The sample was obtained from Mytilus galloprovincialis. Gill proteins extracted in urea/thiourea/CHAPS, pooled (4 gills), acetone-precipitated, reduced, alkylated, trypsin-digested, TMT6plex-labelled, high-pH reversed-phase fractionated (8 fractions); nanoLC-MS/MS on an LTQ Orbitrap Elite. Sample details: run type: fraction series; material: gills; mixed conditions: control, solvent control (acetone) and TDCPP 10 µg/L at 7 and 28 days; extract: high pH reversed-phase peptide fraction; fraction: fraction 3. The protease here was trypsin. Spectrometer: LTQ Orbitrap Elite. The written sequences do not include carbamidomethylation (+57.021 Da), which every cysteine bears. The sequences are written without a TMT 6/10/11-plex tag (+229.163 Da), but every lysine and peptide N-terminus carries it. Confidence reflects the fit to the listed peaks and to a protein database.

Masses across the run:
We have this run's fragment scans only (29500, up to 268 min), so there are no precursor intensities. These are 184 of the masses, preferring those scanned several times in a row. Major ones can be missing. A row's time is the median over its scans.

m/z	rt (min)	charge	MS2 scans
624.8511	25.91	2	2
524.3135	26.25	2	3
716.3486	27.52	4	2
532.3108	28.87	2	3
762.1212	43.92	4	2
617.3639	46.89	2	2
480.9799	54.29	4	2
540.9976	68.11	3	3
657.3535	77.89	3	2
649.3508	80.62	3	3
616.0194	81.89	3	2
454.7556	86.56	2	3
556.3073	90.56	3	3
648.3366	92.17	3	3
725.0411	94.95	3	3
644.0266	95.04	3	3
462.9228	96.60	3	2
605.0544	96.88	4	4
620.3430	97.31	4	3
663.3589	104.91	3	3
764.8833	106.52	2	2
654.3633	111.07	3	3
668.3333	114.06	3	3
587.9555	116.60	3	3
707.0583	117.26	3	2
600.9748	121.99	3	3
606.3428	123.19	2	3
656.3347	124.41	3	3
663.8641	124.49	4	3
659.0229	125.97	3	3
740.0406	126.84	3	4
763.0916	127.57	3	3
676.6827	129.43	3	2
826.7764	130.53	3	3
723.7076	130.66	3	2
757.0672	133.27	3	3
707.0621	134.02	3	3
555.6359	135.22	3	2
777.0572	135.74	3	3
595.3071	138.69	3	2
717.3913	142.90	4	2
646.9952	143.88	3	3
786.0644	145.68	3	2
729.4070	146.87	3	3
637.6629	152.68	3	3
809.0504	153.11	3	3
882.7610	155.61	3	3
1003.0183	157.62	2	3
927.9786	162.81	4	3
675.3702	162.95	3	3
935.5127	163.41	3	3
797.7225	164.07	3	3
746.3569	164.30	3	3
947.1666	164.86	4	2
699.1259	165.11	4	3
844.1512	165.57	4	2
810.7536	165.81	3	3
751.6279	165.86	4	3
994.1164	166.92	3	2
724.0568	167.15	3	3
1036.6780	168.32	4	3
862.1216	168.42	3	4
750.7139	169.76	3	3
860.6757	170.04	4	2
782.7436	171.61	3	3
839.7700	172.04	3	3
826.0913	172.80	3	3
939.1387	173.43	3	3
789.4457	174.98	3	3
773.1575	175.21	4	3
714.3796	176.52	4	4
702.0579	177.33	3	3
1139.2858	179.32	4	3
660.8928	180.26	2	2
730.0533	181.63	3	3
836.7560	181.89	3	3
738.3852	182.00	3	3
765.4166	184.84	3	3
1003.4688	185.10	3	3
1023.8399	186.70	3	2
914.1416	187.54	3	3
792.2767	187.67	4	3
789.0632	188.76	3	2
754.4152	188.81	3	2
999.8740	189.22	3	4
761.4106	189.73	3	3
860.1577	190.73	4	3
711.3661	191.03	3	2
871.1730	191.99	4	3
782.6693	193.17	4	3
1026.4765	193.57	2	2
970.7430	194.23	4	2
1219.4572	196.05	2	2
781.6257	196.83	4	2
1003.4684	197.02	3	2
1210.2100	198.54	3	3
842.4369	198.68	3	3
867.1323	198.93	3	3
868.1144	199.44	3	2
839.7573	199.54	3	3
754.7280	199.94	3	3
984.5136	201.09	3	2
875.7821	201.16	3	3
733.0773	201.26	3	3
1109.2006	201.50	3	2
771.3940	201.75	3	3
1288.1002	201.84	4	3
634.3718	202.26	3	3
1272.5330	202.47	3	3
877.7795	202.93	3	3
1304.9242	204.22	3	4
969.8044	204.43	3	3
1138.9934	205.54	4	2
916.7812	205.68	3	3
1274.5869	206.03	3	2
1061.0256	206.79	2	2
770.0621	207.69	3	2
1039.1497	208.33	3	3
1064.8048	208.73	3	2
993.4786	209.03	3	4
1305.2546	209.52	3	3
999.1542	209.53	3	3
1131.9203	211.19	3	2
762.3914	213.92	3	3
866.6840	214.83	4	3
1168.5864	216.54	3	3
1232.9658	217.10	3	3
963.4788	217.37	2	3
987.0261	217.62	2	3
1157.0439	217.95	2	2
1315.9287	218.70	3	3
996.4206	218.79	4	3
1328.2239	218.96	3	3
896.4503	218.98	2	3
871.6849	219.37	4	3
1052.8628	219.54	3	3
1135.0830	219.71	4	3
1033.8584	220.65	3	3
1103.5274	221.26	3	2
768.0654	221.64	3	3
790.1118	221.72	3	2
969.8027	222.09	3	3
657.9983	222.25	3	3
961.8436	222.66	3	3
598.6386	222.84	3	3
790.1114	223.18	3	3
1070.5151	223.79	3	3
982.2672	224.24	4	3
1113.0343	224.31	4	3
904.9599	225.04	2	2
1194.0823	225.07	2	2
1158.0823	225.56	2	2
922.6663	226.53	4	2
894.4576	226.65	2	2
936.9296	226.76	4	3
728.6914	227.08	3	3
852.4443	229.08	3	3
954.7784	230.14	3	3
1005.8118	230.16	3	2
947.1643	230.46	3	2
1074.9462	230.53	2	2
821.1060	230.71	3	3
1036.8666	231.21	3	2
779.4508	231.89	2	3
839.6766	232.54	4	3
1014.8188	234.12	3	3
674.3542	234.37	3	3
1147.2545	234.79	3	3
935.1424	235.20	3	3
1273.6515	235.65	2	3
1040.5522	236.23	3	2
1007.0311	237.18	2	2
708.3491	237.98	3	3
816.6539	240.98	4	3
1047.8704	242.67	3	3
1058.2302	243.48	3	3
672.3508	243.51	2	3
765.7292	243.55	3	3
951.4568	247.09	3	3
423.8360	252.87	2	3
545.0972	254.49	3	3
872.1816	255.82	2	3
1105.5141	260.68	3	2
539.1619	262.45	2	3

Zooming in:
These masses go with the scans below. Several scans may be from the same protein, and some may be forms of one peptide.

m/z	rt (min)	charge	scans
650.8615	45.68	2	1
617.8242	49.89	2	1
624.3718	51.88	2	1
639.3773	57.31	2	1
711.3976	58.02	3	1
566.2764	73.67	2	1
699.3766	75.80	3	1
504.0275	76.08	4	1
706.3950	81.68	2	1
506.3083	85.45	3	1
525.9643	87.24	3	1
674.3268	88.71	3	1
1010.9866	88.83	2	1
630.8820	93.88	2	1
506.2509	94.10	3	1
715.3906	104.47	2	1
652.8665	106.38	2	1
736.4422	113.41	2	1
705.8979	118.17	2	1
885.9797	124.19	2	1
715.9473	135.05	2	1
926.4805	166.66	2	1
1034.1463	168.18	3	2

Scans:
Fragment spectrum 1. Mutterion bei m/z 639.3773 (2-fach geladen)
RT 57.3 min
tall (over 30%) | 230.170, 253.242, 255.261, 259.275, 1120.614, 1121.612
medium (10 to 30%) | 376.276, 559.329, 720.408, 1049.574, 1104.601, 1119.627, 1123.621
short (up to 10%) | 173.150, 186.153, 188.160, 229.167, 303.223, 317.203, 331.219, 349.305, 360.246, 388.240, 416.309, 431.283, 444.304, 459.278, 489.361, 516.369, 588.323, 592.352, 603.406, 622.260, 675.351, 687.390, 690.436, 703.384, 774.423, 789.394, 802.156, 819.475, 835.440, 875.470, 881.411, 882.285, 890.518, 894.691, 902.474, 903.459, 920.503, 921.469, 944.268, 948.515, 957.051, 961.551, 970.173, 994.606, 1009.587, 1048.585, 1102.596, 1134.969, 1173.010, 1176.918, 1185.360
Candidate: SAAESNLK
Reliability: high
Next best: none close
Fragment assignments:
tag ion 230.170
b1 317.203
a2 360.246
y1 376.276
b2 388.240
a3 431.283
b3 459.278
y2 489.361
b4 588.323
y3 603.406
b5 675.351
y4 690.436
b6 789.394
y5 819.475
y6 890.518
b7 902.474
y7 961.551

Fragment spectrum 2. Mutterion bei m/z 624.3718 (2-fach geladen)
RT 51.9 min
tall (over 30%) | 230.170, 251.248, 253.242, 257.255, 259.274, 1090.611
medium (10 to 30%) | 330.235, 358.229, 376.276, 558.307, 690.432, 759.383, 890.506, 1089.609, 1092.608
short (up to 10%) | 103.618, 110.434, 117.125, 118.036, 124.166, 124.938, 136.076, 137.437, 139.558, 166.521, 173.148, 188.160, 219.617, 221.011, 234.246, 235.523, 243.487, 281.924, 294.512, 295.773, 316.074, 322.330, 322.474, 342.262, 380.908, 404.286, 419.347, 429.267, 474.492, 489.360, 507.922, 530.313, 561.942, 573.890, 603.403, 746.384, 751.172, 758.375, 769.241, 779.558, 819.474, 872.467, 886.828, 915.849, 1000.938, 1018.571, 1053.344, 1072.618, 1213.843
Candidate: QAESNLK
Reliability: very high
Next best: none close
Fragment assignments:
tag ion 230.170
a1 330.235
b1 358.229
y1 376.276
b2 429.267
y2 489.360
a3 530.313
b3 558.307
y3 603.403
y4 690.432
b5 759.383
y5 819.474
b6 872.467
y6 890.506

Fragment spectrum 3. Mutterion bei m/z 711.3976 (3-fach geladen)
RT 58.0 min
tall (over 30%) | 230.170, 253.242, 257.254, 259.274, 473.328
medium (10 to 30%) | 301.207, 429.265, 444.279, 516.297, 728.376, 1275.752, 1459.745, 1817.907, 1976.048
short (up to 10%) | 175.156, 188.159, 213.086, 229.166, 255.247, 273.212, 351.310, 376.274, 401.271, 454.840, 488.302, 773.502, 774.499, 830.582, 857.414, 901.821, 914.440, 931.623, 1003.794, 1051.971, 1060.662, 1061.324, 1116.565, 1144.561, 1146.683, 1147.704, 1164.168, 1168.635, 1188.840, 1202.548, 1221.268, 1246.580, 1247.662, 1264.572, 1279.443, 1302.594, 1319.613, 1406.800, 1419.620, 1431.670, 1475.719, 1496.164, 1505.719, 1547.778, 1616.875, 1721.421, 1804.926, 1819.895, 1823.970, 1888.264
Candidate: AQSPDEGASETKPK
Reliability: very high
Next best: none close
Fragment assignments:
tag ion 230.170
a1 273.212
b1 301.207
y1 376.274
a2 401.271
b2 429.265
y2 473.328
a3 488.302
b3 516.297
b5 728.376
y3 830.582
b6 857.414
b7 914.440
y4 931.623
y5 1060.662
y6 1147.704
y8 1275.752
b11 1302.594
y11 1616.875

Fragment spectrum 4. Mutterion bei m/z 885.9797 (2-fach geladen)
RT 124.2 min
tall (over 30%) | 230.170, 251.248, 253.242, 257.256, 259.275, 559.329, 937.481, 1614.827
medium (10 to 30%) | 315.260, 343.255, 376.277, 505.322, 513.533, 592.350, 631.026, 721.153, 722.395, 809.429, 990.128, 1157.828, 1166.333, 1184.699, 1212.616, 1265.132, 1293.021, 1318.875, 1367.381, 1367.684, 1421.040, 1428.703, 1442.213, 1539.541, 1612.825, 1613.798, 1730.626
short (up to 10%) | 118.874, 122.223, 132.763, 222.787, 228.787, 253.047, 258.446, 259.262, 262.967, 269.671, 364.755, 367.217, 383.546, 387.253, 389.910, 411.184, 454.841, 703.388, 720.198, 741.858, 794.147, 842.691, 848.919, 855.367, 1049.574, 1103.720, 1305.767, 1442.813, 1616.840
Candidate: ITDYSQLESEK
Reliability: very high
Next best: none close
Fragment assignments:
tag ion 230.170
a1 315.260
b1 343.255
y1 376.277
y2 505.322
b3 559.329
y3 592.350
y4-H2O 703.388
b4 722.395
b5 809.429
b6 937.481
y7 1049.574
y8 1212.616
y10 1428.703

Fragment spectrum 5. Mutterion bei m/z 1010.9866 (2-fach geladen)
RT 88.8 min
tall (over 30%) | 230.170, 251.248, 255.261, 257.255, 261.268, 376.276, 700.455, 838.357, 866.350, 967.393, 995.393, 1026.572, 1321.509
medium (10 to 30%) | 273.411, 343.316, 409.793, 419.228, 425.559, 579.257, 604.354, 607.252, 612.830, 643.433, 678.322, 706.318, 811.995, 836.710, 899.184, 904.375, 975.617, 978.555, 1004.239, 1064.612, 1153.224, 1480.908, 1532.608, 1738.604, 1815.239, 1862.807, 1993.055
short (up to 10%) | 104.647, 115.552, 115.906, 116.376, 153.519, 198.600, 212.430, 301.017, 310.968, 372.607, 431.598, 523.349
Candidate: GCCVCEPNDGPGIK
Reliability: very high
Next best: none close
Fragment assignments:
tag ion 230.170
y1 376.276
a2 419.228
a3 579.257
b3 607.252
y4 643.433
a4 678.322
y5 700.455
b4 706.318
a5 838.357
b5 866.350
a6 967.393
b6 995.393
y8 1026.572
b9 1321.509
b12 1532.608

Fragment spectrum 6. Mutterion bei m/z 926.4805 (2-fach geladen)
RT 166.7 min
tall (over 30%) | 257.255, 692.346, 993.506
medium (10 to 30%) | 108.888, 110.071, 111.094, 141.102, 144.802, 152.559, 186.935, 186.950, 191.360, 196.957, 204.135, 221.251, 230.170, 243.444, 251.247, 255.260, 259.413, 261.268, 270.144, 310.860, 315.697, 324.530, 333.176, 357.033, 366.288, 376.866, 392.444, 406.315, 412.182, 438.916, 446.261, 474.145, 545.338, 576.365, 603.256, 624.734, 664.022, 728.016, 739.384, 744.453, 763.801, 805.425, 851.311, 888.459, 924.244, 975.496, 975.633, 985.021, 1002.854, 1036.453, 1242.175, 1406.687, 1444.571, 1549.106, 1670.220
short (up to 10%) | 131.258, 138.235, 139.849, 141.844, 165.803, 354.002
Candidate: none found

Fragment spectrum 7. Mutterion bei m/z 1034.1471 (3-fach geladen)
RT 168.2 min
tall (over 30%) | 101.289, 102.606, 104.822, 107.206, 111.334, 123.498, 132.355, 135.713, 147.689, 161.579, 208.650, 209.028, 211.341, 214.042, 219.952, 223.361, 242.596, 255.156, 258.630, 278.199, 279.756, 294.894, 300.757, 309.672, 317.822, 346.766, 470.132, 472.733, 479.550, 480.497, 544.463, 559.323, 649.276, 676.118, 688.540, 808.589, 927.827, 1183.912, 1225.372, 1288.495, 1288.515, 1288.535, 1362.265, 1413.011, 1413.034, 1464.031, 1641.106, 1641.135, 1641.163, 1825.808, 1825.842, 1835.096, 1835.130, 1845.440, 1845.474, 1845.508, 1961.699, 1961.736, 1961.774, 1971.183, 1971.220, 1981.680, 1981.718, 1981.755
Candidate: unassigned

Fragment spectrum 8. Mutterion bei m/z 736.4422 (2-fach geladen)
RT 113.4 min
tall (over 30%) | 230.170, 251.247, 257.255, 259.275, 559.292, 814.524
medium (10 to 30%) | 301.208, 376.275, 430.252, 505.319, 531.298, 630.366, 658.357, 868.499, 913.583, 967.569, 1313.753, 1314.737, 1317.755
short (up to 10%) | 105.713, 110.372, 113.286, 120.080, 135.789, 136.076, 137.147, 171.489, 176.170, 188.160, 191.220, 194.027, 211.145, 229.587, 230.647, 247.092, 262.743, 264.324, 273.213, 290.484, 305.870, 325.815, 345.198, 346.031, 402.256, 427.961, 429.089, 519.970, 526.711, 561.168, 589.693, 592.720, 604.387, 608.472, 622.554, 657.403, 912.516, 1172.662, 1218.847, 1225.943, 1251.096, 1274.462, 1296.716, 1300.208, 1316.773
Candidate: AEEVPLVEK
Reliability: very high
Next best: none close
Fragment assignments:
tag ion 230.170
a1 273.213
b1 301.208
y1 376.275
a2 402.256
b2 430.252
y2 505.319
a3 531.298
b3 559.292
y3 604.387
a4 630.366
b4 658.357
y5 814.524
b6 868.499
y6 913.583
b7 967.569

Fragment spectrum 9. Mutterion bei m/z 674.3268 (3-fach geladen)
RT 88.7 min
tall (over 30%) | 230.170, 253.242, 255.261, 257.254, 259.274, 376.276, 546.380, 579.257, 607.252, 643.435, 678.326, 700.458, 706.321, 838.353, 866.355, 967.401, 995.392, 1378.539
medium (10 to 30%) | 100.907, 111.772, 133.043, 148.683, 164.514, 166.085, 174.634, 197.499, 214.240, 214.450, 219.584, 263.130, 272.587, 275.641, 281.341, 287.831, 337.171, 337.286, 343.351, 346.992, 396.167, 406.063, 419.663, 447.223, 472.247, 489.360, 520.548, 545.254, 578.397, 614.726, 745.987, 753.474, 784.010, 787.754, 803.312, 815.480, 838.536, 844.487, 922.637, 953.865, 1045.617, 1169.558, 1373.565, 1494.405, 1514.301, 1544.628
The same neutral mass as scan 5, in a different charge state and at about the same time. Recurring here: scan 5's b3, b4, b5, b6, y1, y4 and y5.
Candidate: GCCVCEPNDGPGIK
Reliability: very high
Next best: none close
Fragment assignments:
imm. C(cam) 133.043
tag ion 230.170
y1 376.276
b2 447.223
y11³⁺ 472.247
y2 489.360
y3 546.380
a3 579.257
b3 607.252
y4 643.435
a4 678.326
y5 700.458
b4 706.321
y6 815.480
a5 838.353
b5 866.355
a6 967.401
b6 995.392
b10 1378.539

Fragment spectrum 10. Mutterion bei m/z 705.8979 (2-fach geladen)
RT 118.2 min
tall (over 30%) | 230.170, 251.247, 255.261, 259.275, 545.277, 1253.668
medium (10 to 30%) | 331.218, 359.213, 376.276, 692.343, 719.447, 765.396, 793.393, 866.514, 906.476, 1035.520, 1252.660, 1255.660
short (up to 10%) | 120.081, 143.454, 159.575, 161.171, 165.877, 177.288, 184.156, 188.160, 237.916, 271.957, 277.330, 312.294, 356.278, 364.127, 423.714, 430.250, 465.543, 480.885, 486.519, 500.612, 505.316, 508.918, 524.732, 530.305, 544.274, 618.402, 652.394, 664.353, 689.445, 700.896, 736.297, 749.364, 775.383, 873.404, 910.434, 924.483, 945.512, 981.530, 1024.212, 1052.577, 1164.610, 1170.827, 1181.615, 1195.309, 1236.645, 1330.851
Candidate: EADFTLEK
Reliability: very high
Next best: none close
Fragment assignments:
imm. F 120.081
tag ion 230.170
a1 331.218
b1 359.213
y1 376.276
b2 430.250
y2 505.316
b3 545.277
y3 618.402
a4 664.353
b4 692.343
y4 719.447
a5 765.396
b5-H2O 775.383
b5 793.393
y5 866.514
b6 906.476
b7 1035.520
y7 1052.577

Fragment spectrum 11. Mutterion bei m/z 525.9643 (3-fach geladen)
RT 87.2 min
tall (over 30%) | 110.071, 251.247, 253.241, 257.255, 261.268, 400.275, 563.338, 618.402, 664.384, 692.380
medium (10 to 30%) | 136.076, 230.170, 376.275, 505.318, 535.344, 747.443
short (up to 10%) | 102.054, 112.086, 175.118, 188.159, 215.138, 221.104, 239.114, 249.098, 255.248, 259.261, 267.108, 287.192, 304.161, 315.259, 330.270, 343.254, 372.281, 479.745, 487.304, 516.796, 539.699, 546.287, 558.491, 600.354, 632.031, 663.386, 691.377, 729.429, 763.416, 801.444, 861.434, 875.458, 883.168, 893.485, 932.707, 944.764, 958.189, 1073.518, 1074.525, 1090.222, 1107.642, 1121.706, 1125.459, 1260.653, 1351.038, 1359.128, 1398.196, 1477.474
Candidate: GLYEHELEK
Reliability: very high
Next best: none close
Fragment assignments:
imm. E 102.054
imm. H 110.071
imm. Y 136.076
tag ion 230.170
EH-CO internal 239.114
EH-H2O internal 249.098
EH internal 267.108
b1 287.192
a2 372.281
y1 376.275
b2 400.275
b6²⁺ 479.745
y2-H2O 487.304
y2 505.318
a3 535.344
b3 563.338
y3 618.402
a4 664.384
b4 692.380
y4-H2O 729.429
y4 747.443

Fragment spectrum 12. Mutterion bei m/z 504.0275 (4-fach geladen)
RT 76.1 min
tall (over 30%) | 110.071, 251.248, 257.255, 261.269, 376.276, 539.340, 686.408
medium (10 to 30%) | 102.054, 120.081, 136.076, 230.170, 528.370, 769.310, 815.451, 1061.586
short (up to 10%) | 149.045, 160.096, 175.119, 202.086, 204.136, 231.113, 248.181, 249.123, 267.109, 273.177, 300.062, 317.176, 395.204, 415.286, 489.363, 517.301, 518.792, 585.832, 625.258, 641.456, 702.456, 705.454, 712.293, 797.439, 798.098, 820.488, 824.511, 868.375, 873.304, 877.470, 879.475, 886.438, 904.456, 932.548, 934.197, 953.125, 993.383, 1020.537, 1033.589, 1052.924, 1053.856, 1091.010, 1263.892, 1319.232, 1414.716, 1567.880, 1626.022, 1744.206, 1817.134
Candidate: KDETEHEFYK
Reliability: very high
Next best: none close
Fragment assignments:
imm. E 102.054
imm. H 110.071
imm. F 120.081
imm. Y 136.076
tag ion 230.170
EH internal 267.109
y1 376.276
y2 539.340
y3 686.408
b2 702.456
y4-H2O 797.439
y4 815.451
b4 932.548
a5 1033.589
b5 1061.586

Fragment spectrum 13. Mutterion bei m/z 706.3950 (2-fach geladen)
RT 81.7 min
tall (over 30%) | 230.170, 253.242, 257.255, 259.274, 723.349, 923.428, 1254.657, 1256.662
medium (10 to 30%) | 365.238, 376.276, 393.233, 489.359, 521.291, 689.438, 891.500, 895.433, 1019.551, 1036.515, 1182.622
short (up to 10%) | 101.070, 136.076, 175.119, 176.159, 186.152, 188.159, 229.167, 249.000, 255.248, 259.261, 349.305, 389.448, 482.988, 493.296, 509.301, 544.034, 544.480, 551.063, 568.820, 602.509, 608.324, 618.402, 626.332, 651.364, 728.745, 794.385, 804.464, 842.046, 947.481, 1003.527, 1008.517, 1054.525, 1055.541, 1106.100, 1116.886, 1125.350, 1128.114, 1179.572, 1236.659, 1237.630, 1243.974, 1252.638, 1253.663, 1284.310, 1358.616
Candidate: YQSDAELK
Reliability: very high
Next best: none close
Fragment assignments:
imm. Q 101.070
imm. Y 136.076
tag ion 230.170
a1 365.238
y1 376.276
b1 393.233
y2 489.359
a2 493.296
b2 521.291
b3 608.324
y3 618.402
y4 689.438
b4 723.349
b5 794.385
y5 804.464
y6 891.500
a6 895.433
b6 923.428
a7 1008.517
y7 1019.551
b7 1036.515

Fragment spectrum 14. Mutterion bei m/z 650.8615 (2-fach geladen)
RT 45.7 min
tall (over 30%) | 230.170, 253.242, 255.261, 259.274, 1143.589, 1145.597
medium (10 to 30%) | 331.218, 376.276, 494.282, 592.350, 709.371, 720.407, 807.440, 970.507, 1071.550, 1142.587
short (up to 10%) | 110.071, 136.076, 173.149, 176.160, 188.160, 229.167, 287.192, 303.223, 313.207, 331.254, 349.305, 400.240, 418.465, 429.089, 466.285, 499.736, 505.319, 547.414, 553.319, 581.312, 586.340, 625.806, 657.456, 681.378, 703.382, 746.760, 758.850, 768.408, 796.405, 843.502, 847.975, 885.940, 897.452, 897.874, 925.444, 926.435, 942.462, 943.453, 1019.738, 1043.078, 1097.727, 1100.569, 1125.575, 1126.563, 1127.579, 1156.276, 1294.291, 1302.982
Candidate: TYSQSEK
Reliability: very high
Next best: none close
Fragment assignments:
imm. Y 136.076
tag ion 230.170
a1 303.223
b1 331.218
y1 376.276
a2 466.285
b2 494.282
y2 505.319
a3 553.319
b3 581.312
y3 592.350
a4 681.378
y4-NH3 703.382
b4 709.371
y4 720.407
a5 768.408
b5 796.405
y5 807.440
a6 897.452
b6 925.444
y6 970.507

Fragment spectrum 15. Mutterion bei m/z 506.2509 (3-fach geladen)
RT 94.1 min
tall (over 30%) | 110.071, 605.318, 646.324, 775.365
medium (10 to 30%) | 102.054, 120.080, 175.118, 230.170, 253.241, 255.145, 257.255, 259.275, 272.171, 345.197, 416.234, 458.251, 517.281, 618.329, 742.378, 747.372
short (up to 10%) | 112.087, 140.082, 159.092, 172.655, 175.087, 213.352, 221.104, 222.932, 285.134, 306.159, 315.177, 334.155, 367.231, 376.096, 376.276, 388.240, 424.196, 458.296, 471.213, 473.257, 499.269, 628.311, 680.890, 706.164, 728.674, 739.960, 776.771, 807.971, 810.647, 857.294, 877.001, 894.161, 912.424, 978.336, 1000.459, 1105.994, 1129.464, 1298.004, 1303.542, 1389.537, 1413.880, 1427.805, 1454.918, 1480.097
Candidate: DATEEHFWPR
Reliability: very high
Next best: none close
Fragment assignments:
imm. E 102.054
imm. H 110.071
imm. R-NH3 112.087
imm. F 120.080
imm. W 159.092
y1 175.118
tag ion 230.170
y2-NH3 255.145
y2 272.171
HF internal 285.134
FW-CO internal 306.159
FW internal 334.155
b1 345.197
a2 388.240
b2 416.234
y3 458.251
HFW internal 471.213
b3-H2O 499.269
b3 517.281
y4 605.318
a4 618.329
b4-H2O 628.311
b4 646.324
y5 742.378
a5 747.372
b5 775.365
b6 912.424
y7 1000.459

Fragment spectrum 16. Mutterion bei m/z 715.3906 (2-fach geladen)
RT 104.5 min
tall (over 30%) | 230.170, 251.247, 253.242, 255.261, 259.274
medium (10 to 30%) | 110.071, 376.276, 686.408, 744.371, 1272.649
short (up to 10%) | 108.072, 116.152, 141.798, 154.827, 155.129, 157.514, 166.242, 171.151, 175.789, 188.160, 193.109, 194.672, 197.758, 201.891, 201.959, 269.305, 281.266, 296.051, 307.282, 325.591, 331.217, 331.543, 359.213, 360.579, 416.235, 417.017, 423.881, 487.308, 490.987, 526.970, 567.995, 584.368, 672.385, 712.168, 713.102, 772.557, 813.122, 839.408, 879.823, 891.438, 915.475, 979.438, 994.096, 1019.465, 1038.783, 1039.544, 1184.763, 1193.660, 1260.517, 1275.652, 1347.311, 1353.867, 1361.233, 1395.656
Candidate: EGVNDFYK
Reliability: moderate
Next best: none close
Fragment assignments:
tag ion 230.170
a1 331.217
b1 359.213
y1 376.276
b2 416.235
a3 487.308
y3 686.408
b5 744.371
b6 891.438
y5 915.475

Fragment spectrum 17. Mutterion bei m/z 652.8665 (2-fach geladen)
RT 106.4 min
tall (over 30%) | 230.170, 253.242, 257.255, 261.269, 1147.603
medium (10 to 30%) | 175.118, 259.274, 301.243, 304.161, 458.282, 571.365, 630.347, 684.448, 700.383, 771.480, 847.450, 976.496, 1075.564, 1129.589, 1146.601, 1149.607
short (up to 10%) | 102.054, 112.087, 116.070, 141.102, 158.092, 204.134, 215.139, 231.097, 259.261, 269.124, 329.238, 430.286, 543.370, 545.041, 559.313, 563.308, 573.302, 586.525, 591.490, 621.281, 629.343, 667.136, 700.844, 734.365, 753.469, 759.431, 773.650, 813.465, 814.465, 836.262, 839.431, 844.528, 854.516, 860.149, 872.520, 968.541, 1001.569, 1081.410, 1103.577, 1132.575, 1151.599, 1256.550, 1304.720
Candidate: VEIITETDR
Reliability: very high
Next best: none close
Fragment assignments:
imm. E 102.054
imm. R-NH3 112.087
y1-NH3 158.092
y1 175.118
tag ion 230.170
a1 301.243
b1 329.238
a2 430.286
b2 458.282
a3 543.370
b3 571.365
y5 621.281
b4 684.448
y6 734.365
y7 847.450
y8 976.496
precursor 1304.720

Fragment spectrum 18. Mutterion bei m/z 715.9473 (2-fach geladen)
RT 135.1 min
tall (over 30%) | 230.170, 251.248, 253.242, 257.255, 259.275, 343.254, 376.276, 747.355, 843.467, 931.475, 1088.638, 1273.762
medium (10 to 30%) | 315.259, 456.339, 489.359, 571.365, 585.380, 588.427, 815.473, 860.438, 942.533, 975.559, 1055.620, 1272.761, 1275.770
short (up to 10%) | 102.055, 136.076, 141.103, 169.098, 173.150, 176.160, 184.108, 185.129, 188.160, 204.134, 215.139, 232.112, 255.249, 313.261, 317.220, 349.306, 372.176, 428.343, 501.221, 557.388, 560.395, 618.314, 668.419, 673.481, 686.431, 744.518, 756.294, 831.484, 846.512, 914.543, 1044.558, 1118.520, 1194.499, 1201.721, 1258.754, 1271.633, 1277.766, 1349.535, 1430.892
Candidate: ILEEEVIK
Reliability: very high
Next best: none close
Fragment assignments:
imm. E 102.055
tag ion 230.170
a1 315.259
b1 343.254
LEE internal 372.176
y1 376.276
a2 428.343
b2 456.339
y2 489.359
LEEE internal 501.221
a3 557.388
b3 585.380
y3 588.427
a5 815.473
b5 843.467
y5 846.512
a6 914.543
b6 942.533
y6 975.559
b7 1055.620
y7 1088.638
precursor 1430.892

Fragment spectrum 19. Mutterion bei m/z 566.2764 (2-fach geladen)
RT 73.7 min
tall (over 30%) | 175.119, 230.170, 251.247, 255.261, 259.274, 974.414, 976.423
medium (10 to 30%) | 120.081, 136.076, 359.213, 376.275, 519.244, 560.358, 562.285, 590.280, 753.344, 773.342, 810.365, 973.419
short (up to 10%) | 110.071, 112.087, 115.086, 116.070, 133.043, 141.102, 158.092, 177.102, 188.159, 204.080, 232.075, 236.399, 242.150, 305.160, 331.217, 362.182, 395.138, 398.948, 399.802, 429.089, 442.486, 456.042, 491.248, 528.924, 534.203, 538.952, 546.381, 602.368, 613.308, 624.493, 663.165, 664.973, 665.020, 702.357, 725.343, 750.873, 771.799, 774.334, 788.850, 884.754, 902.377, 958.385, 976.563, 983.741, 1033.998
Candidate: ECAYGFR
Reliability: very high
Next best: none close
Fragment assignments:
imm. R-NH3 112.087
imm. F 120.081
imm. C(cam) 133.043
imm. Y 136.076
y1-NH3 158.092
y1 175.119
tag ion 230.170
y2-NH3 305.160
a1 331.217
b1 359.213
y3-NH3 362.182
CAY internal 395.138
a2 491.248
b2 519.244
a3 562.285
b3 590.280
y5 613.308
b4 753.344
y6 773.342
b5 810.365

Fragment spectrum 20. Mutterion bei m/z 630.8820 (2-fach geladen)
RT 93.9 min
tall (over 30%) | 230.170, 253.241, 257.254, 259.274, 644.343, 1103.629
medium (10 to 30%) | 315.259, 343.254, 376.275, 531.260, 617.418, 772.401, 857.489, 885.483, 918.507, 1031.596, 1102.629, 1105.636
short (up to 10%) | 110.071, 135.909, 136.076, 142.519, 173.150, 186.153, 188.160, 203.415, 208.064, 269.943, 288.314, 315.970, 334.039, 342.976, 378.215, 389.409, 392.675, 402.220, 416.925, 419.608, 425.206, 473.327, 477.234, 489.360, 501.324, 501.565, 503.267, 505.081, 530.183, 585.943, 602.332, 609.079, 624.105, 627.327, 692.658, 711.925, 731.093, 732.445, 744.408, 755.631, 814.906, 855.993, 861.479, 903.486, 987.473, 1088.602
Candidate: LGEDQLK
Reliability: very high
Next best: none close
Fragment assignments:
tag ion 230.170
a1 315.259
b1 343.254
y1 376.275
y2 489.360
a3 501.324
y3 617.418
b4 644.343
y4 732.445
a5 744.408
b5 772.401
a6 857.489
y5 861.479
b6 885.483
y6 918.507

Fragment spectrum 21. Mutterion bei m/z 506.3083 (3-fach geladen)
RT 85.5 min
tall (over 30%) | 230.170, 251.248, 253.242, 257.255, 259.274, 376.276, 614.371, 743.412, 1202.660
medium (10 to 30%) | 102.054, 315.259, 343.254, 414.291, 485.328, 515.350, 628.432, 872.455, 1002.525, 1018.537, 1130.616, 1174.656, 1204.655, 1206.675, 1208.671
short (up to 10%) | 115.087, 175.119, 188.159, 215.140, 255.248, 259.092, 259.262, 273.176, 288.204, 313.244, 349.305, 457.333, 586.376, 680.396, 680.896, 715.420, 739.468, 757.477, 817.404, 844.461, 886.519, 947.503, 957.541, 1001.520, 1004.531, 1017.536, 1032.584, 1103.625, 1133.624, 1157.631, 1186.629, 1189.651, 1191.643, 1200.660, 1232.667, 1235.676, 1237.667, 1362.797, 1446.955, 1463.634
Candidate: LAAEEELRK
Reliability: very high
Next best: none close
Fragment assignments:
imm. E 102.054
tag ion 230.170
a1 315.259
b1 343.254
y1 376.276
b2 414.291
a3 457.333
b3 485.328
y2-NH3 515.350
a4 586.376
b4 614.371
y3-NH3 628.432
a5 715.420
b5 743.412
y4-NH3 757.477
a6 844.461
b6 872.455
y5-NH3 886.519
y6 1032.584
y7 1103.625
y8-NH3 1157.631
y8 1174.656

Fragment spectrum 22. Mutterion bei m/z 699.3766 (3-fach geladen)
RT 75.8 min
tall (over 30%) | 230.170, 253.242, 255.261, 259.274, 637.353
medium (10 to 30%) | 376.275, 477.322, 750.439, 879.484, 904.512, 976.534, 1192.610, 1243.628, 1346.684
Candidate: DKSDESPEICTK
Reliability: very high
Next best: none close
Fragment assignments:
tag ion 230.170
y1 376.275
y2 477.322
y3 637.353
y4 750.439
y5 879.484
b4 904.512
y6 976.534
y8 1192.610
b8 1346.684

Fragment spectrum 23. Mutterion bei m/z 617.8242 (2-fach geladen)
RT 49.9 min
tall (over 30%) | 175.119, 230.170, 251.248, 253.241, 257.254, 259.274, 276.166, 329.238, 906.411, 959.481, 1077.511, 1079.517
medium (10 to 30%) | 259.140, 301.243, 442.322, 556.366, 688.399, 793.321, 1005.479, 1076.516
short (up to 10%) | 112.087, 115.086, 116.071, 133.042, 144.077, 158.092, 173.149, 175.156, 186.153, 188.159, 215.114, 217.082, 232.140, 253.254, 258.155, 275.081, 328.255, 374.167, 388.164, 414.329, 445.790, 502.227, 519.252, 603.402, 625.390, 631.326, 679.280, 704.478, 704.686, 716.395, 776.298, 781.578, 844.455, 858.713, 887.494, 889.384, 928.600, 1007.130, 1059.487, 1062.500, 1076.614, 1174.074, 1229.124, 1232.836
Candidate: not identified

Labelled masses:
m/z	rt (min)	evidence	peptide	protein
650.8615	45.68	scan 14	TYSQSEK	CSD domain-containing protein (A0A8B6EPF3)
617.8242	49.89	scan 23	unlabelled	-
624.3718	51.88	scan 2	QAESNLK	Dynein heavy chain, axonemal (A0A8B6HBF9)
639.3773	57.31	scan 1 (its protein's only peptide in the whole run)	SAAESNLK	aldehyde dehydrogenase (NAD(+)) (A0A8B6CHV9) (rests on one peptide)
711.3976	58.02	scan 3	AQSPDEGASETKPK	CUB domain-containing protein (A0A8B6FQ55)
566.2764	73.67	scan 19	ECAYGFR	C2H2-type domain-containing protein (A0A8B6G865)
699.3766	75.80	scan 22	DKSDESPEICTK	C2H2-type domain-containing protein (A0A8B6G865)
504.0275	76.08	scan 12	KDETEHEFYK	26S proteasome regulatory subunit 6B (A0A8B6BZU0)
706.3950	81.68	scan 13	YQSDAELK	IF rod domain-containing protein (A0A8B6FYZ0)
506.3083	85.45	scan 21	LAAEEELRK	IF rod domain-containing protein (A0A8B6FYZ0)
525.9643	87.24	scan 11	GLYEHELEK	IF rod domain-containing protein (A0A8B6FYZ0)
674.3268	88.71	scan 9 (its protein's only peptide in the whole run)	GCCVCEPNDGPGIK	Uncharacterized protein (A0A8B6CMS1) (rests on one peptide)
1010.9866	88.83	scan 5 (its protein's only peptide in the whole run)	GCCVCEPNDGPGIK	Uncharacterized protein (A0A8B6CMS1) (rests on one peptide)
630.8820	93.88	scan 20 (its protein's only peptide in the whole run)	LGEDQLK	Programmed cell death protein 5 (A0A8B6E3F1) (rests on one peptide)
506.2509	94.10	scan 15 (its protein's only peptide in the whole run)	DATEEHFWPR	Cytosolic prostaglandin-E synthase (A0A8B6CE94) (rests on one peptide)
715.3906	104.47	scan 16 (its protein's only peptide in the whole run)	EGVNDFYK (uncertain)	PFL domain-containing protein (A0A8B6H7L8), if the peptide is right (rests on one peptide)
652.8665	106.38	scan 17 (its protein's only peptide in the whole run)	VEIITETDR	Exonuclease 3'-5' domain-containing protein 1 (A0A8B6GUT5) (rests on one peptide)
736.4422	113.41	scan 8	AEEVPLVEK	CUB domain-containing protein (A0A8B6FQ55)
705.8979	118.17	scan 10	EADFTLEK	Dynein heavy chain, axonemal (A0A8B6HBF9)
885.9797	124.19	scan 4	ITDYSQLESEK	Doublecortin domain-containing protein (A0A8B6D304)
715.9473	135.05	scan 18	ILEEEVIK	IF rod domain-containing protein (A0A8B6FYZ0)
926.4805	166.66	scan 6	unlabelled	-
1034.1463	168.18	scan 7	unlabelled	-

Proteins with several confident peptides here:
- Scans 2 and 10: 2 peptides of Dynein heavy chain, axonemal (MGAL_10B063052, A0A8B6HBF9). These scans cover residues 356-362 and 1432-1439 of its 2006 residues.
- Scans 3 and 8: 2 peptides of CUB domain-containing protein (MGAL_10B013814, A0A8B6FQ55). These scans cover residues 246-259 and 297-305 of its 401 residues.
- Scans 11, 13, 18 and 21: 4 peptides of IF rod domain-containing protein (MGAL_10B045472, A0A8B6FYZ0). These scans cover residues 141-148, 151-159 and 326-342 of its 519 residues.
- Scans 19 and 22: 2 peptides of C2H2-type domain-containing protein (MGAL_10B001317, A0A8B6G865). These scans cover residues 1151-1157 and 1354-1365 of its 1421 residues.